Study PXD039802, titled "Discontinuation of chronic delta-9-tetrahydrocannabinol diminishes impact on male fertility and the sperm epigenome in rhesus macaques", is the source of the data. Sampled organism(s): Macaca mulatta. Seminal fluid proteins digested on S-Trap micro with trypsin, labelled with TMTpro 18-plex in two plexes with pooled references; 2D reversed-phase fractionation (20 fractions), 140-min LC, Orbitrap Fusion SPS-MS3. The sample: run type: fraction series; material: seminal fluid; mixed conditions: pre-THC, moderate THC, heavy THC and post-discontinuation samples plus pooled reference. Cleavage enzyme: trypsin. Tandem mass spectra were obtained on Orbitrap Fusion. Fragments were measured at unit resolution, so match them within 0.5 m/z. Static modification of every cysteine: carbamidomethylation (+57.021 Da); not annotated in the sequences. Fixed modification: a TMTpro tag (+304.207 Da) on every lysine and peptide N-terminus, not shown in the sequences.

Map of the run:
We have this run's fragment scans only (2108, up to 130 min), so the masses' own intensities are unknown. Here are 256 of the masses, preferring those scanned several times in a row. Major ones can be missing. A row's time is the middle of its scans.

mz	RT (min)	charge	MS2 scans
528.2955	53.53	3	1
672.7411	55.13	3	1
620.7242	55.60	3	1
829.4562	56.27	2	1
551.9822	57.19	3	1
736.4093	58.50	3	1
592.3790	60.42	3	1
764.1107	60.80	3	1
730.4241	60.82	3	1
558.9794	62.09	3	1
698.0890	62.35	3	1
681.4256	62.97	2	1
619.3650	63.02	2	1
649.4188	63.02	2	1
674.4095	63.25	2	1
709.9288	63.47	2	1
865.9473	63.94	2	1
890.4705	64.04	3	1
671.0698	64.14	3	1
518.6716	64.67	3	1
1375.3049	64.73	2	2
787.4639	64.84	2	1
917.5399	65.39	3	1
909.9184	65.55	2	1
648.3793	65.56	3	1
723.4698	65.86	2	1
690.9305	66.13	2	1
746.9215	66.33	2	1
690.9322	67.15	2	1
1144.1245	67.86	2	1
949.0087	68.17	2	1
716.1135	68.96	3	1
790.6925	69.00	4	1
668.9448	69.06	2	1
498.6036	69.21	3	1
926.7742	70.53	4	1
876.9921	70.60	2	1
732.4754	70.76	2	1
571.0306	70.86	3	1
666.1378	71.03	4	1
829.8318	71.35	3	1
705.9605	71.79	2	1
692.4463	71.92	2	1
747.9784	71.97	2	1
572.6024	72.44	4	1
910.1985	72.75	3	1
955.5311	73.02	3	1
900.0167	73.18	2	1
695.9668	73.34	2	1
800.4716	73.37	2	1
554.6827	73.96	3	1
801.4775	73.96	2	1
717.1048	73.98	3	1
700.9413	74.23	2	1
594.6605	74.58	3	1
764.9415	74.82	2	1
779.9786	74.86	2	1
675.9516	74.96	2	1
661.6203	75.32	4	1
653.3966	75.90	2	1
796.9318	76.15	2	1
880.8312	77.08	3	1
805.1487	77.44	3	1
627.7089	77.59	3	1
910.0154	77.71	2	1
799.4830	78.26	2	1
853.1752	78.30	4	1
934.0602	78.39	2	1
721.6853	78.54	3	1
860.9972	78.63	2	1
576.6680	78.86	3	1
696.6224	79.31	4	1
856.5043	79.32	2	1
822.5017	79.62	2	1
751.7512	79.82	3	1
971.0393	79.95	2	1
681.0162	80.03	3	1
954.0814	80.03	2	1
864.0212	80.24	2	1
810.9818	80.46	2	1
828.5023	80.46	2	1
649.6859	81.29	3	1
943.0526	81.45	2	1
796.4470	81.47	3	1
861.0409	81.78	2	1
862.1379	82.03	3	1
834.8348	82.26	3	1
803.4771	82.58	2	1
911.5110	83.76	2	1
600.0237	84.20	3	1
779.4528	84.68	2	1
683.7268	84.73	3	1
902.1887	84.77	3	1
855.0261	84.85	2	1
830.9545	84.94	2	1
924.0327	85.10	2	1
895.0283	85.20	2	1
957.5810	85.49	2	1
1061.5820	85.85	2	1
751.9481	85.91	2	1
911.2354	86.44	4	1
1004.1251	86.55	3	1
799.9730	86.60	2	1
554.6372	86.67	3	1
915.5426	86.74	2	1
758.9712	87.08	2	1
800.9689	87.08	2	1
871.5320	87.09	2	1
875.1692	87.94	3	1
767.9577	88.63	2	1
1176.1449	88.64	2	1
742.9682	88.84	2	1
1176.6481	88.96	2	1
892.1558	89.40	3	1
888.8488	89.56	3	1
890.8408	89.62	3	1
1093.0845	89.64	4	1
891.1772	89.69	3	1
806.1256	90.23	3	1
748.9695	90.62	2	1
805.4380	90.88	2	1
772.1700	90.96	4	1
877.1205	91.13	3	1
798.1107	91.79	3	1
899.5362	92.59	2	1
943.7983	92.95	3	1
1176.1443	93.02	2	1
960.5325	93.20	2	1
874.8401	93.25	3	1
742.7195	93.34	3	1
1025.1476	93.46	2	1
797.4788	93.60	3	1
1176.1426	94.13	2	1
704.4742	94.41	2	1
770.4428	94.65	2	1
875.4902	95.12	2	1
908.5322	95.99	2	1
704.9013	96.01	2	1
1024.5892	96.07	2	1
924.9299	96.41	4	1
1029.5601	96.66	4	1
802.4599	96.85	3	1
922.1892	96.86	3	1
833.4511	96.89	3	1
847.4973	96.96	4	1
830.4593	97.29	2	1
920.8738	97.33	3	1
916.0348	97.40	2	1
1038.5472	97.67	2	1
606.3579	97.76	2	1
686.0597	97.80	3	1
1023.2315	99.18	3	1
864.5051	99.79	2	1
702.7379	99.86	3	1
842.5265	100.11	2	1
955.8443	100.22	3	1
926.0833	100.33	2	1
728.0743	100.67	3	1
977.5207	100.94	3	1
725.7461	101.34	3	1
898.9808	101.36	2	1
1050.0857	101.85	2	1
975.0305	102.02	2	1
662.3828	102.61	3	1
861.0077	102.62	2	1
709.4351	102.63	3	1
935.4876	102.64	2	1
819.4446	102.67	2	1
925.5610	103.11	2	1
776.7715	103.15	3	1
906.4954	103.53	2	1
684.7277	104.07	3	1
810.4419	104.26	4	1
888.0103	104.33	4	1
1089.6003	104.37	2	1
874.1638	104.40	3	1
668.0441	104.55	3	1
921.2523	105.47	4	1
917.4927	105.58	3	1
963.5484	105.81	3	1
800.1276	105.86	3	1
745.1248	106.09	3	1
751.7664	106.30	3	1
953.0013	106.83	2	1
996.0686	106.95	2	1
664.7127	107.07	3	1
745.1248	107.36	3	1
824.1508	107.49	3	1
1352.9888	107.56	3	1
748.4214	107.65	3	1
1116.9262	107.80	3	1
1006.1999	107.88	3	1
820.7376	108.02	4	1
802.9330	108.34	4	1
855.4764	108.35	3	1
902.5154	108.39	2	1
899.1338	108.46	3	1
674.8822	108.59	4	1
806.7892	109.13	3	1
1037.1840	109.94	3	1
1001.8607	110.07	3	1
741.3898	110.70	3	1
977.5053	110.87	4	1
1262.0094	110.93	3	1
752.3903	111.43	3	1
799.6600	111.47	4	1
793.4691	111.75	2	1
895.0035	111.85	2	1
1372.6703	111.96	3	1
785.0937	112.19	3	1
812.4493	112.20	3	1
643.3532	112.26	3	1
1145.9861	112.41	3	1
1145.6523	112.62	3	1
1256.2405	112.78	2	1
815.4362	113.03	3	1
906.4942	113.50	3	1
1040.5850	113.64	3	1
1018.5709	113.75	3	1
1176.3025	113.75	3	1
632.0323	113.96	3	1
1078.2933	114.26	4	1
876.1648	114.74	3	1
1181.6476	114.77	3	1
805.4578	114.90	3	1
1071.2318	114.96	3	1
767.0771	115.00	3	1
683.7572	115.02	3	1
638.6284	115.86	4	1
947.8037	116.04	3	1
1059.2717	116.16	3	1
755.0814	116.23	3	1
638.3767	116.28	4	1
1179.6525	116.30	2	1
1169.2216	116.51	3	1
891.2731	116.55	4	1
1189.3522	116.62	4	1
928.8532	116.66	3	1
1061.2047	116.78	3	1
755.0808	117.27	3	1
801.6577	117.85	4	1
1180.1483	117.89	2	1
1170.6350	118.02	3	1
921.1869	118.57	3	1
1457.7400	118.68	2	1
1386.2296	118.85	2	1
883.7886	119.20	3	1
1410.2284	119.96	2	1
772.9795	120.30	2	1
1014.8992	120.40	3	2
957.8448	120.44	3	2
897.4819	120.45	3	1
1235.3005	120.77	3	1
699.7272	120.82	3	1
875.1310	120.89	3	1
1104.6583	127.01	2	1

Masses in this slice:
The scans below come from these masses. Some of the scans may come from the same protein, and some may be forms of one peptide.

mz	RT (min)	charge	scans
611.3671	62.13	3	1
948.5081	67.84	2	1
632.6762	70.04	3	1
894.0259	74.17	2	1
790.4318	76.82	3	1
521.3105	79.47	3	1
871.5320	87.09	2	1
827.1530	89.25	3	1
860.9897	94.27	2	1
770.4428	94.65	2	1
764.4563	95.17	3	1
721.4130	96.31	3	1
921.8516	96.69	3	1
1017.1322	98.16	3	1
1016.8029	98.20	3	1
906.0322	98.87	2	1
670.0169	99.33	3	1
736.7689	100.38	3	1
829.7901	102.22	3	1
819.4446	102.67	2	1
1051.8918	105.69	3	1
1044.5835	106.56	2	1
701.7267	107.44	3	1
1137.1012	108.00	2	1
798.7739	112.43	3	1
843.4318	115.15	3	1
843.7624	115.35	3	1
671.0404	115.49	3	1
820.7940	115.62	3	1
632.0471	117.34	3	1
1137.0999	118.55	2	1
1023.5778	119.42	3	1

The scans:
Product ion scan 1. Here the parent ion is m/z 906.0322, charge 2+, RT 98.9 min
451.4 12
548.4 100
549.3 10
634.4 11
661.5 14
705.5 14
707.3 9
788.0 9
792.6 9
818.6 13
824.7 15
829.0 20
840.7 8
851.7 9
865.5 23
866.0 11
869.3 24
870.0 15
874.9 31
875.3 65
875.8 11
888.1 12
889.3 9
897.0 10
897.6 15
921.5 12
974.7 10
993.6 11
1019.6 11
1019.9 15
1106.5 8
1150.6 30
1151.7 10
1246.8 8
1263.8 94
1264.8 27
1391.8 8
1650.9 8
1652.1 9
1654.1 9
Peak assignments: 451.4 = y1; 548.4 = y2; 549.3 = y2 isotope; 634.4 = b3; 661.5 = y3; 705.5 = b4; 792.6 = y4; 818.6 = b5; 897.0 = prec-H2O++; 993.6 = y6; 1019.6 = b7; 1106.5 = y7; 1150.6 = b8; 1151.7 = b8 isotope; 1263.8 = b9; 1264.8 = b9 isotope; 1391.8 = y10
Sequences that fit:
1. DLTALSNMLPK [secure]
Source protein: Aminopeptidase (ANPEP, F6VKN1)

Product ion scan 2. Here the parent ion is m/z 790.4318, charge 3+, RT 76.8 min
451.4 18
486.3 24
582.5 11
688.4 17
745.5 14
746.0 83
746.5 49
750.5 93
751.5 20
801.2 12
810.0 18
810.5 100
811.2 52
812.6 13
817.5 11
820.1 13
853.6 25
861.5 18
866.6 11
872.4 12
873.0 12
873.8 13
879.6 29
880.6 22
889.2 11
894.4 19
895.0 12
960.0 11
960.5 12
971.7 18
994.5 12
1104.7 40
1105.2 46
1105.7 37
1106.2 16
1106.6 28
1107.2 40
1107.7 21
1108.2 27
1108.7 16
Peak assignments: 451.4 = y1; 486.3 = b3++; 582.5 = y2; 688.4 = b6++; 746.0 = b7++; 750.5 = y4; 751.5 = y4 isotope; 810.5 = b8++; 861.5 = y5-H2O; 879.6 = y5; 894.4 = b10++; 960.5 = b11++; 971.7 = b3; 994.5 = y6
Sequences that fit:
1. KSFPCFDEPAMK [secure]
Source protein: Aminopeptidase (ANPEP, F6VKN1)

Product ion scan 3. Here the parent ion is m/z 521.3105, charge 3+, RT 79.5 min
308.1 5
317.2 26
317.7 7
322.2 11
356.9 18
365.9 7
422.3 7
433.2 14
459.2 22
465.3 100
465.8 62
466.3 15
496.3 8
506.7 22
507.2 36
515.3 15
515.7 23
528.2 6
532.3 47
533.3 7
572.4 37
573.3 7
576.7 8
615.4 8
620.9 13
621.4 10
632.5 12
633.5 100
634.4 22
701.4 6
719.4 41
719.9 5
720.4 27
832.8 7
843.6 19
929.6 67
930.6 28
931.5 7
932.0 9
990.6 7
Peak assignments: 322.2 = y2; 365.9 = b4++; 422.3 = b5++; 433.2 = b1; 459.2 = y3; 465.3 = y7++; 532.3 = b2; 533.3 = b2 isotope; 572.4 = y4; 573.3 = y4 isotope; 615.4 = b3-H2O; 620.9 = b8++; 633.5 = b3; 634.4 = b3 isotope; 719.4 = y5; 843.6 = b5; 929.6 = y7; 930.6 = y7 isotope; 990.6 = b6
Sequences that fit:
1. QVTPLFIHFR [secure]
Source protein: Aminopeptidase (ANPEP, F6VKN1)

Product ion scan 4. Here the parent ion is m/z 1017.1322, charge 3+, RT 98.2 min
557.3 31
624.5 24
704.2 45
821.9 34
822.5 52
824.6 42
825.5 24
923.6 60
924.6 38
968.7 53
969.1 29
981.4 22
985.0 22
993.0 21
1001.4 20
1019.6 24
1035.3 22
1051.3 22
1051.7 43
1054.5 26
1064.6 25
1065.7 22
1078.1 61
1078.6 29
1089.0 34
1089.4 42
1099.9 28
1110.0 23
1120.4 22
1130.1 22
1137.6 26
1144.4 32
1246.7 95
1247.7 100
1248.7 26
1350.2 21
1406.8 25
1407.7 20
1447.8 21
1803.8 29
Peak assignments: 557.3 = y5; 624.5 = y11++; 704.2 = y6 or y12++; 821.9 = b11++; 824.6 = b4; 825.5 = b4 isotope; 923.6 = b5; 924.6 = b5 isotope; 985.0 = b14-H2O++; 1051.7 = b6; 1350.2 = b20-H2O++
Sequences that fit:
1. LQFMVQGCENMCPSMN(deam)LFSHGTR [outside chance]
2. LQFMVQGCENMCPSMNLFSHGTR picked at isotope +1 [outside chance]
3. LQFMVQGCEN(deam)MCPSMNLFSHGTR [outside chance]
4. LQFMVQ(deam)GCENMCPSMNLFSHGTR [outside chance]
Source protein: Acrosomal vesicle protein 1 (ACRV1, F6VYA2), if the peptide is right

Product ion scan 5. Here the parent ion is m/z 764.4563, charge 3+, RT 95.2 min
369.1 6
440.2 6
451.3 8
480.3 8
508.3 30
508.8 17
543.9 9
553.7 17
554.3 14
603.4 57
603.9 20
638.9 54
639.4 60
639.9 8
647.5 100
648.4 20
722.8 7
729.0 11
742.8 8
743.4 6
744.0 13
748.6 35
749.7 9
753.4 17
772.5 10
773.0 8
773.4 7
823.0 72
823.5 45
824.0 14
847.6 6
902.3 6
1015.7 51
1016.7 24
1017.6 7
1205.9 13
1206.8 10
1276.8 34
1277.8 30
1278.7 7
Peak assignments: 451.3 = y1; 480.3 = b7++; 508.3 = y7++; 543.9 = y8++; 553.7 = b8++; 603.4 = b9++; 638.9 = b10++; 647.5 = y3; 648.4 = y3 isotope; 722.8 = b12++; 748.6 = y4; 749.7 = y4 isotope; 772.5 = b13++; 823.0 = b14++; 847.6 = y5; 1015.7 = y7; 1016.7 = y7 isotope; 1205.9 = b9; 1206.8 = b9 isotope; 1276.8 = b10; 1277.8 = b10 isotope
Sequences that fit:
1. GSPVNSLFVAPAVTPVK [probable]
Source protein: Acid sphingomyelinase-like phosphodiesterase (SMPDL3A, A0A5F8AND1)

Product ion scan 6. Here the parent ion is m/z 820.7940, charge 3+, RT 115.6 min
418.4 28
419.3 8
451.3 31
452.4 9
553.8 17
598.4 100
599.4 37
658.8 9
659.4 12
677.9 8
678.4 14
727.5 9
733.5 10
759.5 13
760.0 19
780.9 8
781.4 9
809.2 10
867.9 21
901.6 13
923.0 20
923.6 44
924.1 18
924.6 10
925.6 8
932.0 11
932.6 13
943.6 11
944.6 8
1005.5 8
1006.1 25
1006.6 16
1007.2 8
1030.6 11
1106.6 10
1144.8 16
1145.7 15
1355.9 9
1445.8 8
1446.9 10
Peak assignments: 418.4 = b1; 419.3 = b1 isotope; 451.3 = y1; 452.4 = y1 isotope; 553.8 = y6++; 598.4 = y2; 599.4 = y2 isotope; 658.8 = y8++; 678.4 = b10++; 727.5 = y3; 733.5 = b4; 759.5 = b11++; 867.9 = b13++; 923.0 = b14-H2O++; 932.0 = b14++; 943.6 = y5; 944.6 = y5 isotope; 1005.5 = b15++; 1030.6 = b7; 1106.6 = y6; 1144.8 = b8
Sequences that fit:
1. LPFASPINPLYDTEFK [secure]
Source protein: Complement component 4 binding protein alpha (C4BPA, A0A1D5Q9A4)

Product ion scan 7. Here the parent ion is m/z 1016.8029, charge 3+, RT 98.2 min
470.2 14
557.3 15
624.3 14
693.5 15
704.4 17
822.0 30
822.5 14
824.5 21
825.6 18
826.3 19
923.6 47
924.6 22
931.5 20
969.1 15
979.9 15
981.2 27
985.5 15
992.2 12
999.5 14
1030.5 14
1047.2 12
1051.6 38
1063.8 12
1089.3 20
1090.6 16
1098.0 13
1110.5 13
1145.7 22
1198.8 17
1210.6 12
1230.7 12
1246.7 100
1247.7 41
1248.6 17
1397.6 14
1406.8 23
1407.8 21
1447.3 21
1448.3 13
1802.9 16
Peak assignments: 470.2 = y4; 557.3 = y5; 624.3 = y11++; 693.5 = b3; 704.4 = y6; 822.0 = b11++; 824.5 = b4; 826.3 = y14++; 923.6 = b5; 924.6 = b5 isotope; 931.5 = y8; 999.5 = y17++; 1051.6 = b6; 1063.8 = y18++; 1090.6 = b7-H2O; 1246.7 = y11 or b18++; 1397.6 = b9; 1406.8 = y12; 1407.8 = y12 isotope; 1802.9 = b12
Sequences that fit:
1. LQFMVQGCENMCPSMNLFSHGTR [secure]
Source protein: Acrosomal vesicle protein 1 (ACRV1, F6VYA2)

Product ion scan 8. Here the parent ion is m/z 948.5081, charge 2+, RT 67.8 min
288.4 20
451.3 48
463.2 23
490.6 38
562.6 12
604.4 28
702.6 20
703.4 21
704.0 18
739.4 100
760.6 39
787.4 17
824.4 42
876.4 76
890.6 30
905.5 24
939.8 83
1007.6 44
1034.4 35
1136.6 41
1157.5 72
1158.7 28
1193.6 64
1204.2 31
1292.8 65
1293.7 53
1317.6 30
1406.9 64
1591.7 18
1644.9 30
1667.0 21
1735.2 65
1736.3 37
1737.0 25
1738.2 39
Peak assignments: 451.3 = y1; 463.2 = a1; 604.4 = b2; 703.4 = b3 or y9++; 739.4 = y3; 760.6 = b4; 876.4 = y4; 939.8 = prec-H2O++; 1007.6 = y5; 1136.6 = y6; 1157.5 = b7; 1158.7 = b7 isotope; 1193.6 = y7; 1292.8 = y8; 1293.7 = y8 isotope; 1317.6 = b8
Sequences that fit:
1. WLVGEMHCQK [secure]
Source protein: Complement component C7 (C7, A0A1D5Q0A8)

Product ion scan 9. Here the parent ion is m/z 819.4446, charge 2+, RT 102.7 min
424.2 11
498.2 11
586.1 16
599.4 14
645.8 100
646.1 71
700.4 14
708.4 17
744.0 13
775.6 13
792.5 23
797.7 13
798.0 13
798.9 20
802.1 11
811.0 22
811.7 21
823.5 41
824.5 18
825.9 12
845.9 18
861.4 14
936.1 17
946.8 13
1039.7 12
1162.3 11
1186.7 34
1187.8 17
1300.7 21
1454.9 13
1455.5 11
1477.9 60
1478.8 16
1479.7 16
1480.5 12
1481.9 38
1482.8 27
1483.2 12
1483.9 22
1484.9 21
Peak assignments: 599.4 = b2; 700.4 = b3; 823.5 = y7; 824.5 = y7 isotope; 1039.7 = y9; 1186.7 = y10; 1300.7 = b9
Sequences that fit:
1. FFTDLTTGIYR [secure]
Source protein: Peptidase M20 domain containing 1 (PM20D1, A0A5F7ZJ41)

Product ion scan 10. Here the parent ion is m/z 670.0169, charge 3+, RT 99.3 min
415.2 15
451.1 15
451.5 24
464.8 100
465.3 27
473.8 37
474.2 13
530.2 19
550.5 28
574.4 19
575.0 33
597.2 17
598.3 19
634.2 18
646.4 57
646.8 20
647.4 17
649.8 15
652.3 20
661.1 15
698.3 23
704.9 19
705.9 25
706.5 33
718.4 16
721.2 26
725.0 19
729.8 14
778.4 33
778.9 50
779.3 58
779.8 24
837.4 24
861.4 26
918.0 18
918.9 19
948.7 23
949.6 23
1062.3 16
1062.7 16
Peak assignments: nothing assigned
Sequences that fit: unassigned

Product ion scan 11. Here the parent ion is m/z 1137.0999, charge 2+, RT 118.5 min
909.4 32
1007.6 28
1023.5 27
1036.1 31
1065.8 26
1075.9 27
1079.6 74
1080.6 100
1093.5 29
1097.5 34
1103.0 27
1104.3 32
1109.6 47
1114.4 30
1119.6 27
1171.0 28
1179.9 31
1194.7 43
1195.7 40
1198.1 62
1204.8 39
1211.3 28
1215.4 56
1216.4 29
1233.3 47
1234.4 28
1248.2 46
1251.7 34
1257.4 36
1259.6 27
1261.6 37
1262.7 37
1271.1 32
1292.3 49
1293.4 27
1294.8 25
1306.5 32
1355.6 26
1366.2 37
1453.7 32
Peak assignments: 1079.6 = y11 or b7; 1194.7 = y12 or b8; 1251.7 = y13 or b9
Sequences that fit:
1. NVIMFLGDGMGVSTVTATR [uncertain]
Source protein: Alkaline phosphatase (ALPL, A0A1D5R5B1), if the peptide is right

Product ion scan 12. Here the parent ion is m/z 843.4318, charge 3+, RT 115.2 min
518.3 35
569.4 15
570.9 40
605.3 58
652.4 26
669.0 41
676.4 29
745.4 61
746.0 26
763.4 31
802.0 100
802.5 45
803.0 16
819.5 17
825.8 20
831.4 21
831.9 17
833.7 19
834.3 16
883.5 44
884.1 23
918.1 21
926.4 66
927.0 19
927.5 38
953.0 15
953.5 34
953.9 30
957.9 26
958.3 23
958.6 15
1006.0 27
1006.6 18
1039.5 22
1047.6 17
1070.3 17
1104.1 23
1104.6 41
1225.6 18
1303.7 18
Peak assignments: 518.3 = y4; 605.3 = y5; 652.4 = b9++; 676.4 = y6; 745.4 = b10++; 763.4 = y7; 802.0 = b11++; 883.5 = b12++; 918.1 = b13-H2O++; 926.4 = y8; 927.0 = b13++; 953.9 = y16++; 1006.0 = b15++; 1039.5 = y9; 1047.6 = b16-H2O++; 1104.1 = b17-H2O++; 1225.6 = y10; 1303.7 = b9
Sequences that fit:
1. AVFFAGNEYWIYSASTLER [probable]
Source protein: 72 kDa type IV collagenase (MMP2, H9Z1R6)

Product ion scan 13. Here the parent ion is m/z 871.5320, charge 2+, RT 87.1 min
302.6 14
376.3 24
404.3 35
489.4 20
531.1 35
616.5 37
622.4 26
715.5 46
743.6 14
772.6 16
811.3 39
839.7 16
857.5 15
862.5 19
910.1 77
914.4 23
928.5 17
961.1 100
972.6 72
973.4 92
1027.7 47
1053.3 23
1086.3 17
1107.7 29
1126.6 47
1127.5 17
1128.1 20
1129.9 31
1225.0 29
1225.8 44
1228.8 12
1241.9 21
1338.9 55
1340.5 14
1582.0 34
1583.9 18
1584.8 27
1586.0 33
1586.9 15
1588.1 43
Peak assignments: 376.3 = a1; 404.3 = b1; 489.4 = a2; 616.5 = b3; 715.5 = b4; 743.6 = y8; 772.6 = b5; 862.5 = prec-H2O++; 1027.7 = y12; 1126.6 = y13; 1127.5 = y13 isotope; 1225.8 = y14; 1338.9 = y15
Sequences that fit:
1. VLVVGGGIAGLGAAQR [probable]
Source protein: Peroxisomal N(1)-acetyl-spermine/spermidine oxidase (PAOX, F7HIM4)

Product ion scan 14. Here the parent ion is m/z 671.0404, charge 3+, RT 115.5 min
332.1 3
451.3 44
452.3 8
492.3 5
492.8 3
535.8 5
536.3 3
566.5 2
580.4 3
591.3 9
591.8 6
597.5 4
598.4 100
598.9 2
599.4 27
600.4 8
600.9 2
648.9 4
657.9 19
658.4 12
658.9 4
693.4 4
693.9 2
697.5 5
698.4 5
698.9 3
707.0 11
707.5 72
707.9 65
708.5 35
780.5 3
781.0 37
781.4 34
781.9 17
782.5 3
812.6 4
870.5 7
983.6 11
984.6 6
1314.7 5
Peak assignments: 451.3 = y1; 452.3 = y1 isotope; 492.3 = b6++; 535.8 = b7++; 580.4 = y2-H2O; 591.3 = b8-H2O++; 598.4 = y2; 648.9 = b9-H2O++; 657.9 = b9++; 697.5 = y3; 698.4 = b10-H2O++; 707.5 = b10++; 781.0 = b11++; 812.6 = y4; 870.5 = b5; 983.6 = b6; 984.6 = b6 isotope; 1314.7 = b9
Sequences that fit:
1. MLSSFLSEDVFK [secure]
Source protein: Aminopeptidase (ANPEP, F6VKN1)

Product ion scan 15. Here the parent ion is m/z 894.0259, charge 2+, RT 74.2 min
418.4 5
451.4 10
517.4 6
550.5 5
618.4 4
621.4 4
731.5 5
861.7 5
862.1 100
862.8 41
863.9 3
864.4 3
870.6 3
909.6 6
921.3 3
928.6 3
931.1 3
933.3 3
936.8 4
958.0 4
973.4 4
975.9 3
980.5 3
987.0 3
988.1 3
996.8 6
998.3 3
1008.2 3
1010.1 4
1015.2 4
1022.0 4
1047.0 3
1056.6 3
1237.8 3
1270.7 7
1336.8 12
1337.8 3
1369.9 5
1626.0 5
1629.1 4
Peak assignments: 418.4 = b1; 451.4 = y1; 517.4 = b2; 550.5 = y2; 618.4 = b3; 621.4 = y3; 909.6 = y5; 1056.6 = y6; 1237.8 = b8; 1270.7 = y8; 1336.8 = b9; 1337.8 = b9 isotope; 1369.9 = y9
Sequences that fit:
1. LVTLM(ox)CQAVK [secure]
Source protein: Podocalyxin (PODXL, A0A5F7ZB91)

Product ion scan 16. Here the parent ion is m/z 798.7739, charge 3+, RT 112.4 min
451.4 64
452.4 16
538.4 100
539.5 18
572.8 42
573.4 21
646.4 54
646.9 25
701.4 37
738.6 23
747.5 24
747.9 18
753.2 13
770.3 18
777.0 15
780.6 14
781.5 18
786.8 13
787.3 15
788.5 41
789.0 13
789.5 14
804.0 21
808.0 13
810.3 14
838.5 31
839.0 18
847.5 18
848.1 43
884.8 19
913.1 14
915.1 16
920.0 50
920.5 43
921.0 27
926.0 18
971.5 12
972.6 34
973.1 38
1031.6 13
Peak assignments: 451.4 = y1; 452.4 = y1 isotope; 538.4 = y2; 539.5 = y2 isotope; 572.8 = b8++; 646.4 = b9++; 701.4 = y3; 788.5 = y4; 804.0 = b12++; 920.0 = b14-H2O++; 971.5 = y6-NH3; 972.6 = b15++; 1031.6 = b7
Sequences that fit:
1. TPAQISELFDSISYSK [probable]
Source protein: Aminopeptidase (ANPEP, F6VKN1)

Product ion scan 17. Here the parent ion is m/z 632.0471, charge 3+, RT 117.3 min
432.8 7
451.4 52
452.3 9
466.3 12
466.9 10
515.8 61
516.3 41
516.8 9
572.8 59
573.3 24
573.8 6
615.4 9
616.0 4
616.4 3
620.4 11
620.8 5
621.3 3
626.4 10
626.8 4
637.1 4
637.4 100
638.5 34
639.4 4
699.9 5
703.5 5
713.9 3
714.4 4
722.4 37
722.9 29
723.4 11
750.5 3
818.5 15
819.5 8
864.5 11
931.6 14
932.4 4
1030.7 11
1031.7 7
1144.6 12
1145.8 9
Peak assignments: 432.8 = y4++; 451.4 = y1; 452.3 = y1 isotope; 466.3 = b6++; 515.8 = b7++; 572.8 = b8++; 620.4 = y2-NH3 or b9-H2O++; 626.4 = prec-H2O+++; 637.4 = y2; 638.5 = y2 isotope; 703.5 = b4; 722.4 = b10++; 750.5 = y3; 818.5 = b5; 819.5 = b5 isotope; 864.5 = y4; 931.6 = b6; 932.4 = b6 isotope; 1030.7 = b7; 1031.7 = b7 isotope; 1144.6 = b8; 1145.8 = b8 isotope
Sequences that fit:
1. LDGLDLVNIWK [secure]
Source protein: Alkaline phosphatase (ALPL, A0A1D5R5B1)

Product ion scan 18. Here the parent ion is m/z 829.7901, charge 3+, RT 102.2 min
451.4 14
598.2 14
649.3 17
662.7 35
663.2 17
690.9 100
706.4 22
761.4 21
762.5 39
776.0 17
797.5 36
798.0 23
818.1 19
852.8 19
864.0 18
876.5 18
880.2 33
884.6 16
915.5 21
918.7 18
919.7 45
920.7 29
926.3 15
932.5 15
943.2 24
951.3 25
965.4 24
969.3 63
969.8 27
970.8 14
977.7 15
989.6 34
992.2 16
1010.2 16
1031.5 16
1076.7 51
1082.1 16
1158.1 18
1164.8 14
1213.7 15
Peak assignments: 649.3 = b3; 690.9 = y20+++; 706.4 = b11++; 761.4 = y7; 762.5 = b4; 797.5 = b13-H2O++; 876.5 = y8; 932.5 = b6; 951.3 = b16++; 989.6 = y9; 1031.5 = b7; 1076.7 = y10; 1213.7 = y11
Sequences that fit:
1. LACLIGVEGGHSLDSSLSVLR [secure]
Source protein: Dipeptidase 3 (DPEP3, F7G4B9)

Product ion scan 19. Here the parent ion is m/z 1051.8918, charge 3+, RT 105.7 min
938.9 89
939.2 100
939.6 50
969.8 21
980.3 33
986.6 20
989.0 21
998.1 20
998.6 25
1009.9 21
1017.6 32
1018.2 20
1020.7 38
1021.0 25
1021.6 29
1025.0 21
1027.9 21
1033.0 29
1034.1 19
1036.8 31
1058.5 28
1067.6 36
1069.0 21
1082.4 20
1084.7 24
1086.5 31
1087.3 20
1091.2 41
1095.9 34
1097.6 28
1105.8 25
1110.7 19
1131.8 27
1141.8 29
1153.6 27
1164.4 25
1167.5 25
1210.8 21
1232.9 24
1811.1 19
Peak assignments: nothing assigned
Sequences that fit: none found

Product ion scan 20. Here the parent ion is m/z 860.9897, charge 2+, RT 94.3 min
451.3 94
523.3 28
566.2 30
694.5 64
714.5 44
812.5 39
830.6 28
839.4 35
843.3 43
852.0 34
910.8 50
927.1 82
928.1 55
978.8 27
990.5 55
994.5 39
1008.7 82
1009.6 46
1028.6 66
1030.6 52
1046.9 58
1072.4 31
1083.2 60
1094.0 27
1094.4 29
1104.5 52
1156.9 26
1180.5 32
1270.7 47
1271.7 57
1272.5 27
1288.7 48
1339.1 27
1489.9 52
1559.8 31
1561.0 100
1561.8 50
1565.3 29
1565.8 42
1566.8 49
Peak assignments: 451.3 = y1; 523.3 = b2; 852.0 = prec-H2O++; 1008.7 = b7; 1009.6 = b7 isotope; 1028.6 = y6; 1270.7 = b9
Sequences that fit:
1. SMGITTLFDK [secure]
Source protein: Heparin cofactor 2 (SERPIND1, F6XIG8)

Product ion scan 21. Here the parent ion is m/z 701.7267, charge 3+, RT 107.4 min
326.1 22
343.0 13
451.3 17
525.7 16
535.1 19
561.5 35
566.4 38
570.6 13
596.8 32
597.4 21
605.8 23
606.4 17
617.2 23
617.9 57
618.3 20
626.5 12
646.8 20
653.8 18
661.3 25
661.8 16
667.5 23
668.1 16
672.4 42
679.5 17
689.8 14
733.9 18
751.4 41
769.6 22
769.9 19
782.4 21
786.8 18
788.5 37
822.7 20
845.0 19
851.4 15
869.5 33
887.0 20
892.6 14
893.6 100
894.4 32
Peak assignments: 451.3 = y1; 561.5 = b8++; 566.4 = y2; 605.8 = y8++; 617.9 = b9++; 661.3 = b10++; 667.5 = y3; 769.6 = b12++; 782.4 = y4; 822.7 = b5; 869.5 = y5; 893.6 = b6; 894.4 = b6 isotope
Sequences that fit:
1. SIFGLAPMLSDTDK [secure]
Source protein: Alkaline phosphatase (ALPL, A0A1D5R5B1)

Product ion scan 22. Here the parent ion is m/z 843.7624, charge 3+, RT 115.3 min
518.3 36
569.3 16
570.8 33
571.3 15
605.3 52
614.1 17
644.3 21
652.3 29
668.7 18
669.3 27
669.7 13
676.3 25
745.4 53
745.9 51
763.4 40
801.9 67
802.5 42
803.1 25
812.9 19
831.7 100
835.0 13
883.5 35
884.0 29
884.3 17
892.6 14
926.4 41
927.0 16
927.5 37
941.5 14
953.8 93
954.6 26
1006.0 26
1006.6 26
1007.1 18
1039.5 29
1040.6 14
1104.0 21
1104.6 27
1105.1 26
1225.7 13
Peak assignments: 518.3 = y4; 605.3 = y5; 652.3 = b9++; 676.3 = y6; 745.4 = b10++; 763.4 = y7; 801.9 = b11++; 883.5 = b12++; 926.4 = y8; 927.0 = b13++; 953.8 = y16++ or b14-H2O++; 1006.0 = b15++; 1039.5 = y9; 1040.6 = y9 isotope; 1104.0 = b17-H2O++; 1225.7 = y10
Sequences that fit:
1. AVFFAGNEYWIYSASTLER picked at isotope +1 [probable]
Source protein: 72 kDa type IV collagenase (MMP2, H9Z1R6)

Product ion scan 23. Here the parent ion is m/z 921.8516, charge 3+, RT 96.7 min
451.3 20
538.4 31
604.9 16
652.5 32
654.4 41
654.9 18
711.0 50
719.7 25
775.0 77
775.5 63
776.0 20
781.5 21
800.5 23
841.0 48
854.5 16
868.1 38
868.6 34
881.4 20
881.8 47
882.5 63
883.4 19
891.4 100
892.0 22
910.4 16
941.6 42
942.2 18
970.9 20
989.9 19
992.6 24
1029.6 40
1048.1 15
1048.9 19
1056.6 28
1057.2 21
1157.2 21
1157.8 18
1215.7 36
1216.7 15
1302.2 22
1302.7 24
Peak assignments: 451.3 = y1; 538.4 = y2; 604.9 = b5++; 652.5 = y3; 654.4 = b6++; 711.0 = b7++; 775.0 = b8++; 781.5 = y4; 868.1 = b9++; 882.5 = y5; 883.4 = y5 isotope; 941.6 = b10++; 1029.6 = y6; 1056.6 = b12++; 1215.7 = y7; 1216.7 = y7 isotope
Sequences that fit:
1. ENKEVVLQWFTENSK [secure]
Source protein: Aminopeptidase (ANPEP, F6VKN1)

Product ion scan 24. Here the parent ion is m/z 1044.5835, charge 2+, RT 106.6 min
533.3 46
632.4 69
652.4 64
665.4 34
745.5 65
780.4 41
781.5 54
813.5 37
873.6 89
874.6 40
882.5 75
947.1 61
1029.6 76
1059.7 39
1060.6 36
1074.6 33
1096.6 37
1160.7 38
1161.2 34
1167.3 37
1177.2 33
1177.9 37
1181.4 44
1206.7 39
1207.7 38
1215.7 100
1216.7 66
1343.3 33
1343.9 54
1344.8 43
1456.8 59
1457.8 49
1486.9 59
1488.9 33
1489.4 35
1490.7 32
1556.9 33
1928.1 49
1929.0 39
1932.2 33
Against scan 23, this peptide measures about 675.38 Da lighter. Shared peaks include that scan's y3, y4, y5, y6 and y7.
Peak assignments: 533.3 = b2; 632.4 = b3; 652.4 = y3; 745.5 = b4; 781.5 = y4; 873.6 = b5; 874.6 = b5 isotope; 882.5 = y5; 1029.6 = y6; 1059.7 = b6; 1206.7 = b7; 1215.7 = y7; 1216.7 = y7 isotope; 1343.9 = y8; 1344.8 = y8 isotope; 1456.8 = y9; 1457.8 = y9 isotope
Sequences that fit:
1. EVVLQWFTENSK [secure]
Source protein: Aminopeptidase (ANPEP, F6VKN1)

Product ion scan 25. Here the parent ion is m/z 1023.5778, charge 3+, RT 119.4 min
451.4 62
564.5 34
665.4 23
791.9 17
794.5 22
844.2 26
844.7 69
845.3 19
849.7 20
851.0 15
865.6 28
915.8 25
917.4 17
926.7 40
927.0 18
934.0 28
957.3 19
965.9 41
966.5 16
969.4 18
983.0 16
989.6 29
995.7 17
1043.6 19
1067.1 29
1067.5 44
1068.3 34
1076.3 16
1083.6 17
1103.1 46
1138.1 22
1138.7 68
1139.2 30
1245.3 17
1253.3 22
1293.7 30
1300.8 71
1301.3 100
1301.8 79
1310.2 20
Peak assignments: 451.4 = y1; 564.5 = y2; 665.4 = y3; 794.5 = y4; 865.6 = y5; 989.6 = y7-H2O; 1067.5 = b17++; 1138.1 = b19++; 1253.3 = b21++; 1300.8 = b22-H2O++; 1310.2 = b22++
Sequences that fit:
1. IAIIVDDIIDDVDSFLAAAETLK [uncertain]
Source protein: Phosphoribosyl pyrophosphate synthase-associated protein 2 (PRPSAP2, A0A5F8ALD5), if the peptide is right

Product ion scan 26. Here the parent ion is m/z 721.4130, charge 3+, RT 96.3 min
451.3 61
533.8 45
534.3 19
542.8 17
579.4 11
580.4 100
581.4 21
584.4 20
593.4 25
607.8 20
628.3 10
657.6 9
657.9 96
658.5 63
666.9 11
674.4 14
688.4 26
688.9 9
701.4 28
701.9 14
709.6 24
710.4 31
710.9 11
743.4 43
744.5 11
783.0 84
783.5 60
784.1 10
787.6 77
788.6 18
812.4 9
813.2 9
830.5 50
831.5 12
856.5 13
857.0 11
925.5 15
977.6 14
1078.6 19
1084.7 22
Peak assignments: 451.3 = y1; 533.8 = b8-H2O++; 542.8 = b8++; 580.4 = y2; 581.4 = y2 isotope; 584.4 = b9-H2O++; 593.4 = b9++; 657.9 = b10-H2O++; 666.9 = b10++; 674.4 = b4; 688.4 = y9++; 710.4 = b11++; 743.4 = y3; 744.5 = y3 isotope; 783.0 = b12-H2O++; 787.6 = b5; 788.6 = b5 isotope; 830.5 = y4; 831.5 = y4 isotope; 977.6 = y5; 1078.6 = y6; 1084.7 = b8
Sequences that fit:
1. GAIQIPTVTFSYEK [secure]
Source protein: Peptidase M20 domain containing 1 (PM20D1, A0A5F7ZJ41)

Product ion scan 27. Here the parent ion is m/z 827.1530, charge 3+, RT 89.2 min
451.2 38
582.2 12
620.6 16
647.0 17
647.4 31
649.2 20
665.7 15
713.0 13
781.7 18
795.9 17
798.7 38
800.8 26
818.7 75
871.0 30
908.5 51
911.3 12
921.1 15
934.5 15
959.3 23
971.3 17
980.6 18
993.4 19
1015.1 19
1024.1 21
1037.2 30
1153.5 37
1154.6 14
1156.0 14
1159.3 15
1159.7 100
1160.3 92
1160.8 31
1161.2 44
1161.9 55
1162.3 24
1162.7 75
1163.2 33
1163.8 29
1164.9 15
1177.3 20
Peak assignments: 451.2 = y1; 713.0 = y7++; 908.5 = b5; 971.3 = y11-H2O++; 1024.1 = y12++
Sequences that fit:
1. ESCNLFVLKDTLK [secure]
Source protein: 72 kDa type IV collagenase (MMP2, H9Z1R6)

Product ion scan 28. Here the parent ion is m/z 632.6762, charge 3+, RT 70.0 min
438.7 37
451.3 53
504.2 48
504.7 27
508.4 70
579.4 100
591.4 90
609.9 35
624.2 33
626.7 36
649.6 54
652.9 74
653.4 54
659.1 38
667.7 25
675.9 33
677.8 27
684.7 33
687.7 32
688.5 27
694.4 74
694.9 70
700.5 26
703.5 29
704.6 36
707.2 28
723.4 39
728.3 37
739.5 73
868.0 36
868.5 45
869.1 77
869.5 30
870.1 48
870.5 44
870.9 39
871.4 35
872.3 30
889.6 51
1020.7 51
Peak assignments: 451.3 = y1; 504.2 = y5++; 579.4 = y2 or b7++; 703.5 = b3 or y9++; 723.4 = b9++; 739.5 = y3; 889.6 = b5; 1020.7 = b6
Sequences that fit:
1. WLVGEMHCQK [secure]
Source protein: Complement component C7 (C7, A0A1D5Q0A8)

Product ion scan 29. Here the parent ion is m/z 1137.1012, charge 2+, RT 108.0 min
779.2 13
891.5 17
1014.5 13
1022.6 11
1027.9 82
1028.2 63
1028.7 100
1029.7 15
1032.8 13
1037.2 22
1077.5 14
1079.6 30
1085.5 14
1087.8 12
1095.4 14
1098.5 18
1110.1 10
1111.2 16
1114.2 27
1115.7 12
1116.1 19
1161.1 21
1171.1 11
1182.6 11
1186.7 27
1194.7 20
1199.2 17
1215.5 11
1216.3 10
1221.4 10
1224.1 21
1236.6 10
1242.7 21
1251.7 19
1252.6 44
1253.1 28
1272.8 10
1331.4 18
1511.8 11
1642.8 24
Peak assignments: 891.5 = y9 or b5-H2O; 1022.6 = b6 or y10; 1079.6 = y11 or b7; 1194.7 = b8; 1251.7 = b9 or y13; 1511.8 = y15; 1642.8 = y16
Sequences that fit:
1. NVIMFLGDGMGVSTVTATR [probable]
Source protein: Alkaline phosphatase (ALPL, A0A1D5R5B1)

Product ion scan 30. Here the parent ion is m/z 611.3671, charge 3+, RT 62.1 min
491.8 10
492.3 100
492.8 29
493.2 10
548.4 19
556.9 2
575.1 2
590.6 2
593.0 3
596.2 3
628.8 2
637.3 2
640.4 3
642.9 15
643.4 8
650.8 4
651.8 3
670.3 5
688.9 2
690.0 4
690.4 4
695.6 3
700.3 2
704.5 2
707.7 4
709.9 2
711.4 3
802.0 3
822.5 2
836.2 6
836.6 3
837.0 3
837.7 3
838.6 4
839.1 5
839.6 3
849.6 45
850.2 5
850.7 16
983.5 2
Peak assignments: 492.3 = b3++; 548.4 = y2; 642.9 = b6++; 695.6 = y3; 849.6 = y5; 983.5 = b3
Sequences that fit:
1. KMDPGFPK [favoured]
Source protein: 72 kDa type IV collagenase (MMP2, H9Z1R6), if the peptide is right

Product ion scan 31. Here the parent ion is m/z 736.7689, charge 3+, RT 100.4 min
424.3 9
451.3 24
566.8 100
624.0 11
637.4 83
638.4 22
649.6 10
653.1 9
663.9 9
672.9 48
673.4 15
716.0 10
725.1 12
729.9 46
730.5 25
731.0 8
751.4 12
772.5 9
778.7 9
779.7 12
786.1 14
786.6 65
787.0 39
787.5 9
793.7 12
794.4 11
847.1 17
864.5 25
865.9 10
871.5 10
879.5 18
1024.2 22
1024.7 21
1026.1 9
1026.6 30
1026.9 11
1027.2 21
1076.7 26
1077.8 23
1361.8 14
Against scan 17, the neutral mass is about 314.17 Da heavier. Shared peaks include scan 17's y1, y2 and y4. Moved by the same mass, divided by the ion's charge: that scan's b7++ to 672.9 (b10++ here), b8++ to 729.9 (b11++ here), b10++ to 879.5 (b13++ here).
Peak assignments: 424.3 = b5++; 451.3 = y1; 566.8 = b8++; 637.4 = y2; 638.4 = y2 isotope; 653.1 = y8++; 663.9 = b10-H2O++; 672.9 = b10++; 729.9 = b11++; 786.6 = b12++; 864.5 = y4; 879.5 = b13++; 1076.7 = y6; 1361.8 = y9
Sequences that fit:
1. GTRLDGLDLVNIWK [secure]
Source protein: Alkaline phosphatase (ALPL, A0A1D5R5B1)

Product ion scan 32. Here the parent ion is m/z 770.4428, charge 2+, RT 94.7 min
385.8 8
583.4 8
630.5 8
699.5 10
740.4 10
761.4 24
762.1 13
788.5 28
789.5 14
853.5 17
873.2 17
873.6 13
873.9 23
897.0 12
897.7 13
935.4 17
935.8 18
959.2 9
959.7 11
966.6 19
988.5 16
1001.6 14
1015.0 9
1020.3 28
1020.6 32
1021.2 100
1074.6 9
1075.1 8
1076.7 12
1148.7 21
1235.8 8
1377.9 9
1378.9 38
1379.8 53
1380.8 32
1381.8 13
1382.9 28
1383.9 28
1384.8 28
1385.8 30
Peak assignments: 583.4 = b8++; 740.4 = b4; 761.4 = prec-H2O++; 853.5 = b5; 966.6 = b6; 1001.6 = y9; 1076.7 = b7-H2O; 1148.7 = y10
Sequences that fit:
1. SFSNLIQAVTR [probable]
Source protein: Aminopeptidase (ANPEP, F6VKN1)

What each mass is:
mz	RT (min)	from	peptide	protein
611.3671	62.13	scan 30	KMDPGFPK (uncertain)	MMP2, if the peptide is right
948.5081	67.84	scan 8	WLVGEMHCQK	Complement component C7 (A0A1D5Q0A8)
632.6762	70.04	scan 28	WLVGEMHCQK	Complement component C7 (A0A1D5Q0A8)
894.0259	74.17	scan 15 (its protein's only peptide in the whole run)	LVTLM(ox)CQAVK	PODXL (rests on one peptide)
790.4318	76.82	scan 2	KSFPCFDEPAMK	ANPEP
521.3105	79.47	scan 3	QVTPLFIHFR	ANPEP
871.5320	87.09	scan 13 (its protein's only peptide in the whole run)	VLVVGGGIAGLGAAQR	PAOX (rests on one peptide)
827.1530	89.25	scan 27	ESCNLFVLKDTLK	MMP2
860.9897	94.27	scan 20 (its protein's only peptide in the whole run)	SMGITTLFDK	SERPIND1 (rests on one peptide)
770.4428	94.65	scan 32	SFSNLIQAVTR	ANPEP
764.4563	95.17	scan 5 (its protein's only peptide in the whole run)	GSPVNSLFVAPAVTPVK	SMPDL3A (rests on one peptide)
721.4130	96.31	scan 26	GAIQIPTVTFSYEK	PM20D1
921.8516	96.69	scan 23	ENKEVVLQWFTENSK	ANPEP
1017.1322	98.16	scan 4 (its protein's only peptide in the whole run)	LQFMVQGCENMCPSMN(deam)LFSHGTR (only a guess)	ACRV1, if the peptide is right (rests on one peptide)
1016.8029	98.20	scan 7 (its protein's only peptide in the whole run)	LQFMVQGCENMCPSMNLFSHGTR	ACRV1 (rests on one peptide)
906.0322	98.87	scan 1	DLTALSNMLPK	ANPEP
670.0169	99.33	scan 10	no label	-
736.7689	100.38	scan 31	GTRLDGLDLVNIWK	ALPL
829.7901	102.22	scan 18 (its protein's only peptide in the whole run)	LACLIGVEGGHSLDSSLSVLR	DPEP3 (rests on one peptide)
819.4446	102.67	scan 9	FFTDLTTGIYR	PM20D1
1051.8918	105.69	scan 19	no label	-
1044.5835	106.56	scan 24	EVVLQWFTENSK	ANPEP
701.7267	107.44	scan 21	SIFGLAPMLSDTDK	ALPL
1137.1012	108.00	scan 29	NVIMFLGDGMGVSTVTATR	ALPL
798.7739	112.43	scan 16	TPAQISELFDSISYSK	ANPEP
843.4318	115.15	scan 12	AVFFAGNEYWIYSASTLER	MMP2
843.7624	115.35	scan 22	AVFFAGNEYWIYSASTLER picked at isotope +1	MMP2
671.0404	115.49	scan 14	MLSSFLSEDVFK	ANPEP
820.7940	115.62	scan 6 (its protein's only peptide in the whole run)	LPFASPINPLYDTEFK	C4BPA (rests on one peptide)
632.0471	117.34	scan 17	LDGLDLVNIWK	ALPL
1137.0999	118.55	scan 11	NVIMFLGDGMGVSTVTATR (uncertain)	ALPL, if the peptide is right
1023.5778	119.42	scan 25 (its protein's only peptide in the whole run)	IAIIVDDIIDDVDSFLAAAETLK (uncertain)	PRPSAP2, if the peptide is right (rests on one peptide)

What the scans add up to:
- Scans 1, 2, 3, 14, 16, 23, 24 and 32: 8 peptides of Aminopeptidase (ANPEP, F6VKN1). These scans cover residues 220-231, 243-253, 463-478, 485-496, 724-733, 896-906 and 952-966 of its 966 residues.
- Scans 9 and 26: 2 peptides of Peptidase M20 domain containing 1 (PM20D1, A0A5F7ZJ41). These scans cover residues 57-70 and 439-449 of its 528 residues.
- Scans 12, 22 and 27: 2 peptides of 72 kDa type IV collagenase (MMP2, H9Z1R6). These scans cover residues 63-75 and 532-550 of its 660 residues. Scan 30 may belong here too.
- Scans 17, 21, 29 and 31: 4 peptides of Alkaline phosphatase (ALPL, A0A1D5R5B1). These scans cover residues 53-71, 244-257 and 394-407 of its 524 residues. Scan 11 may belong here too.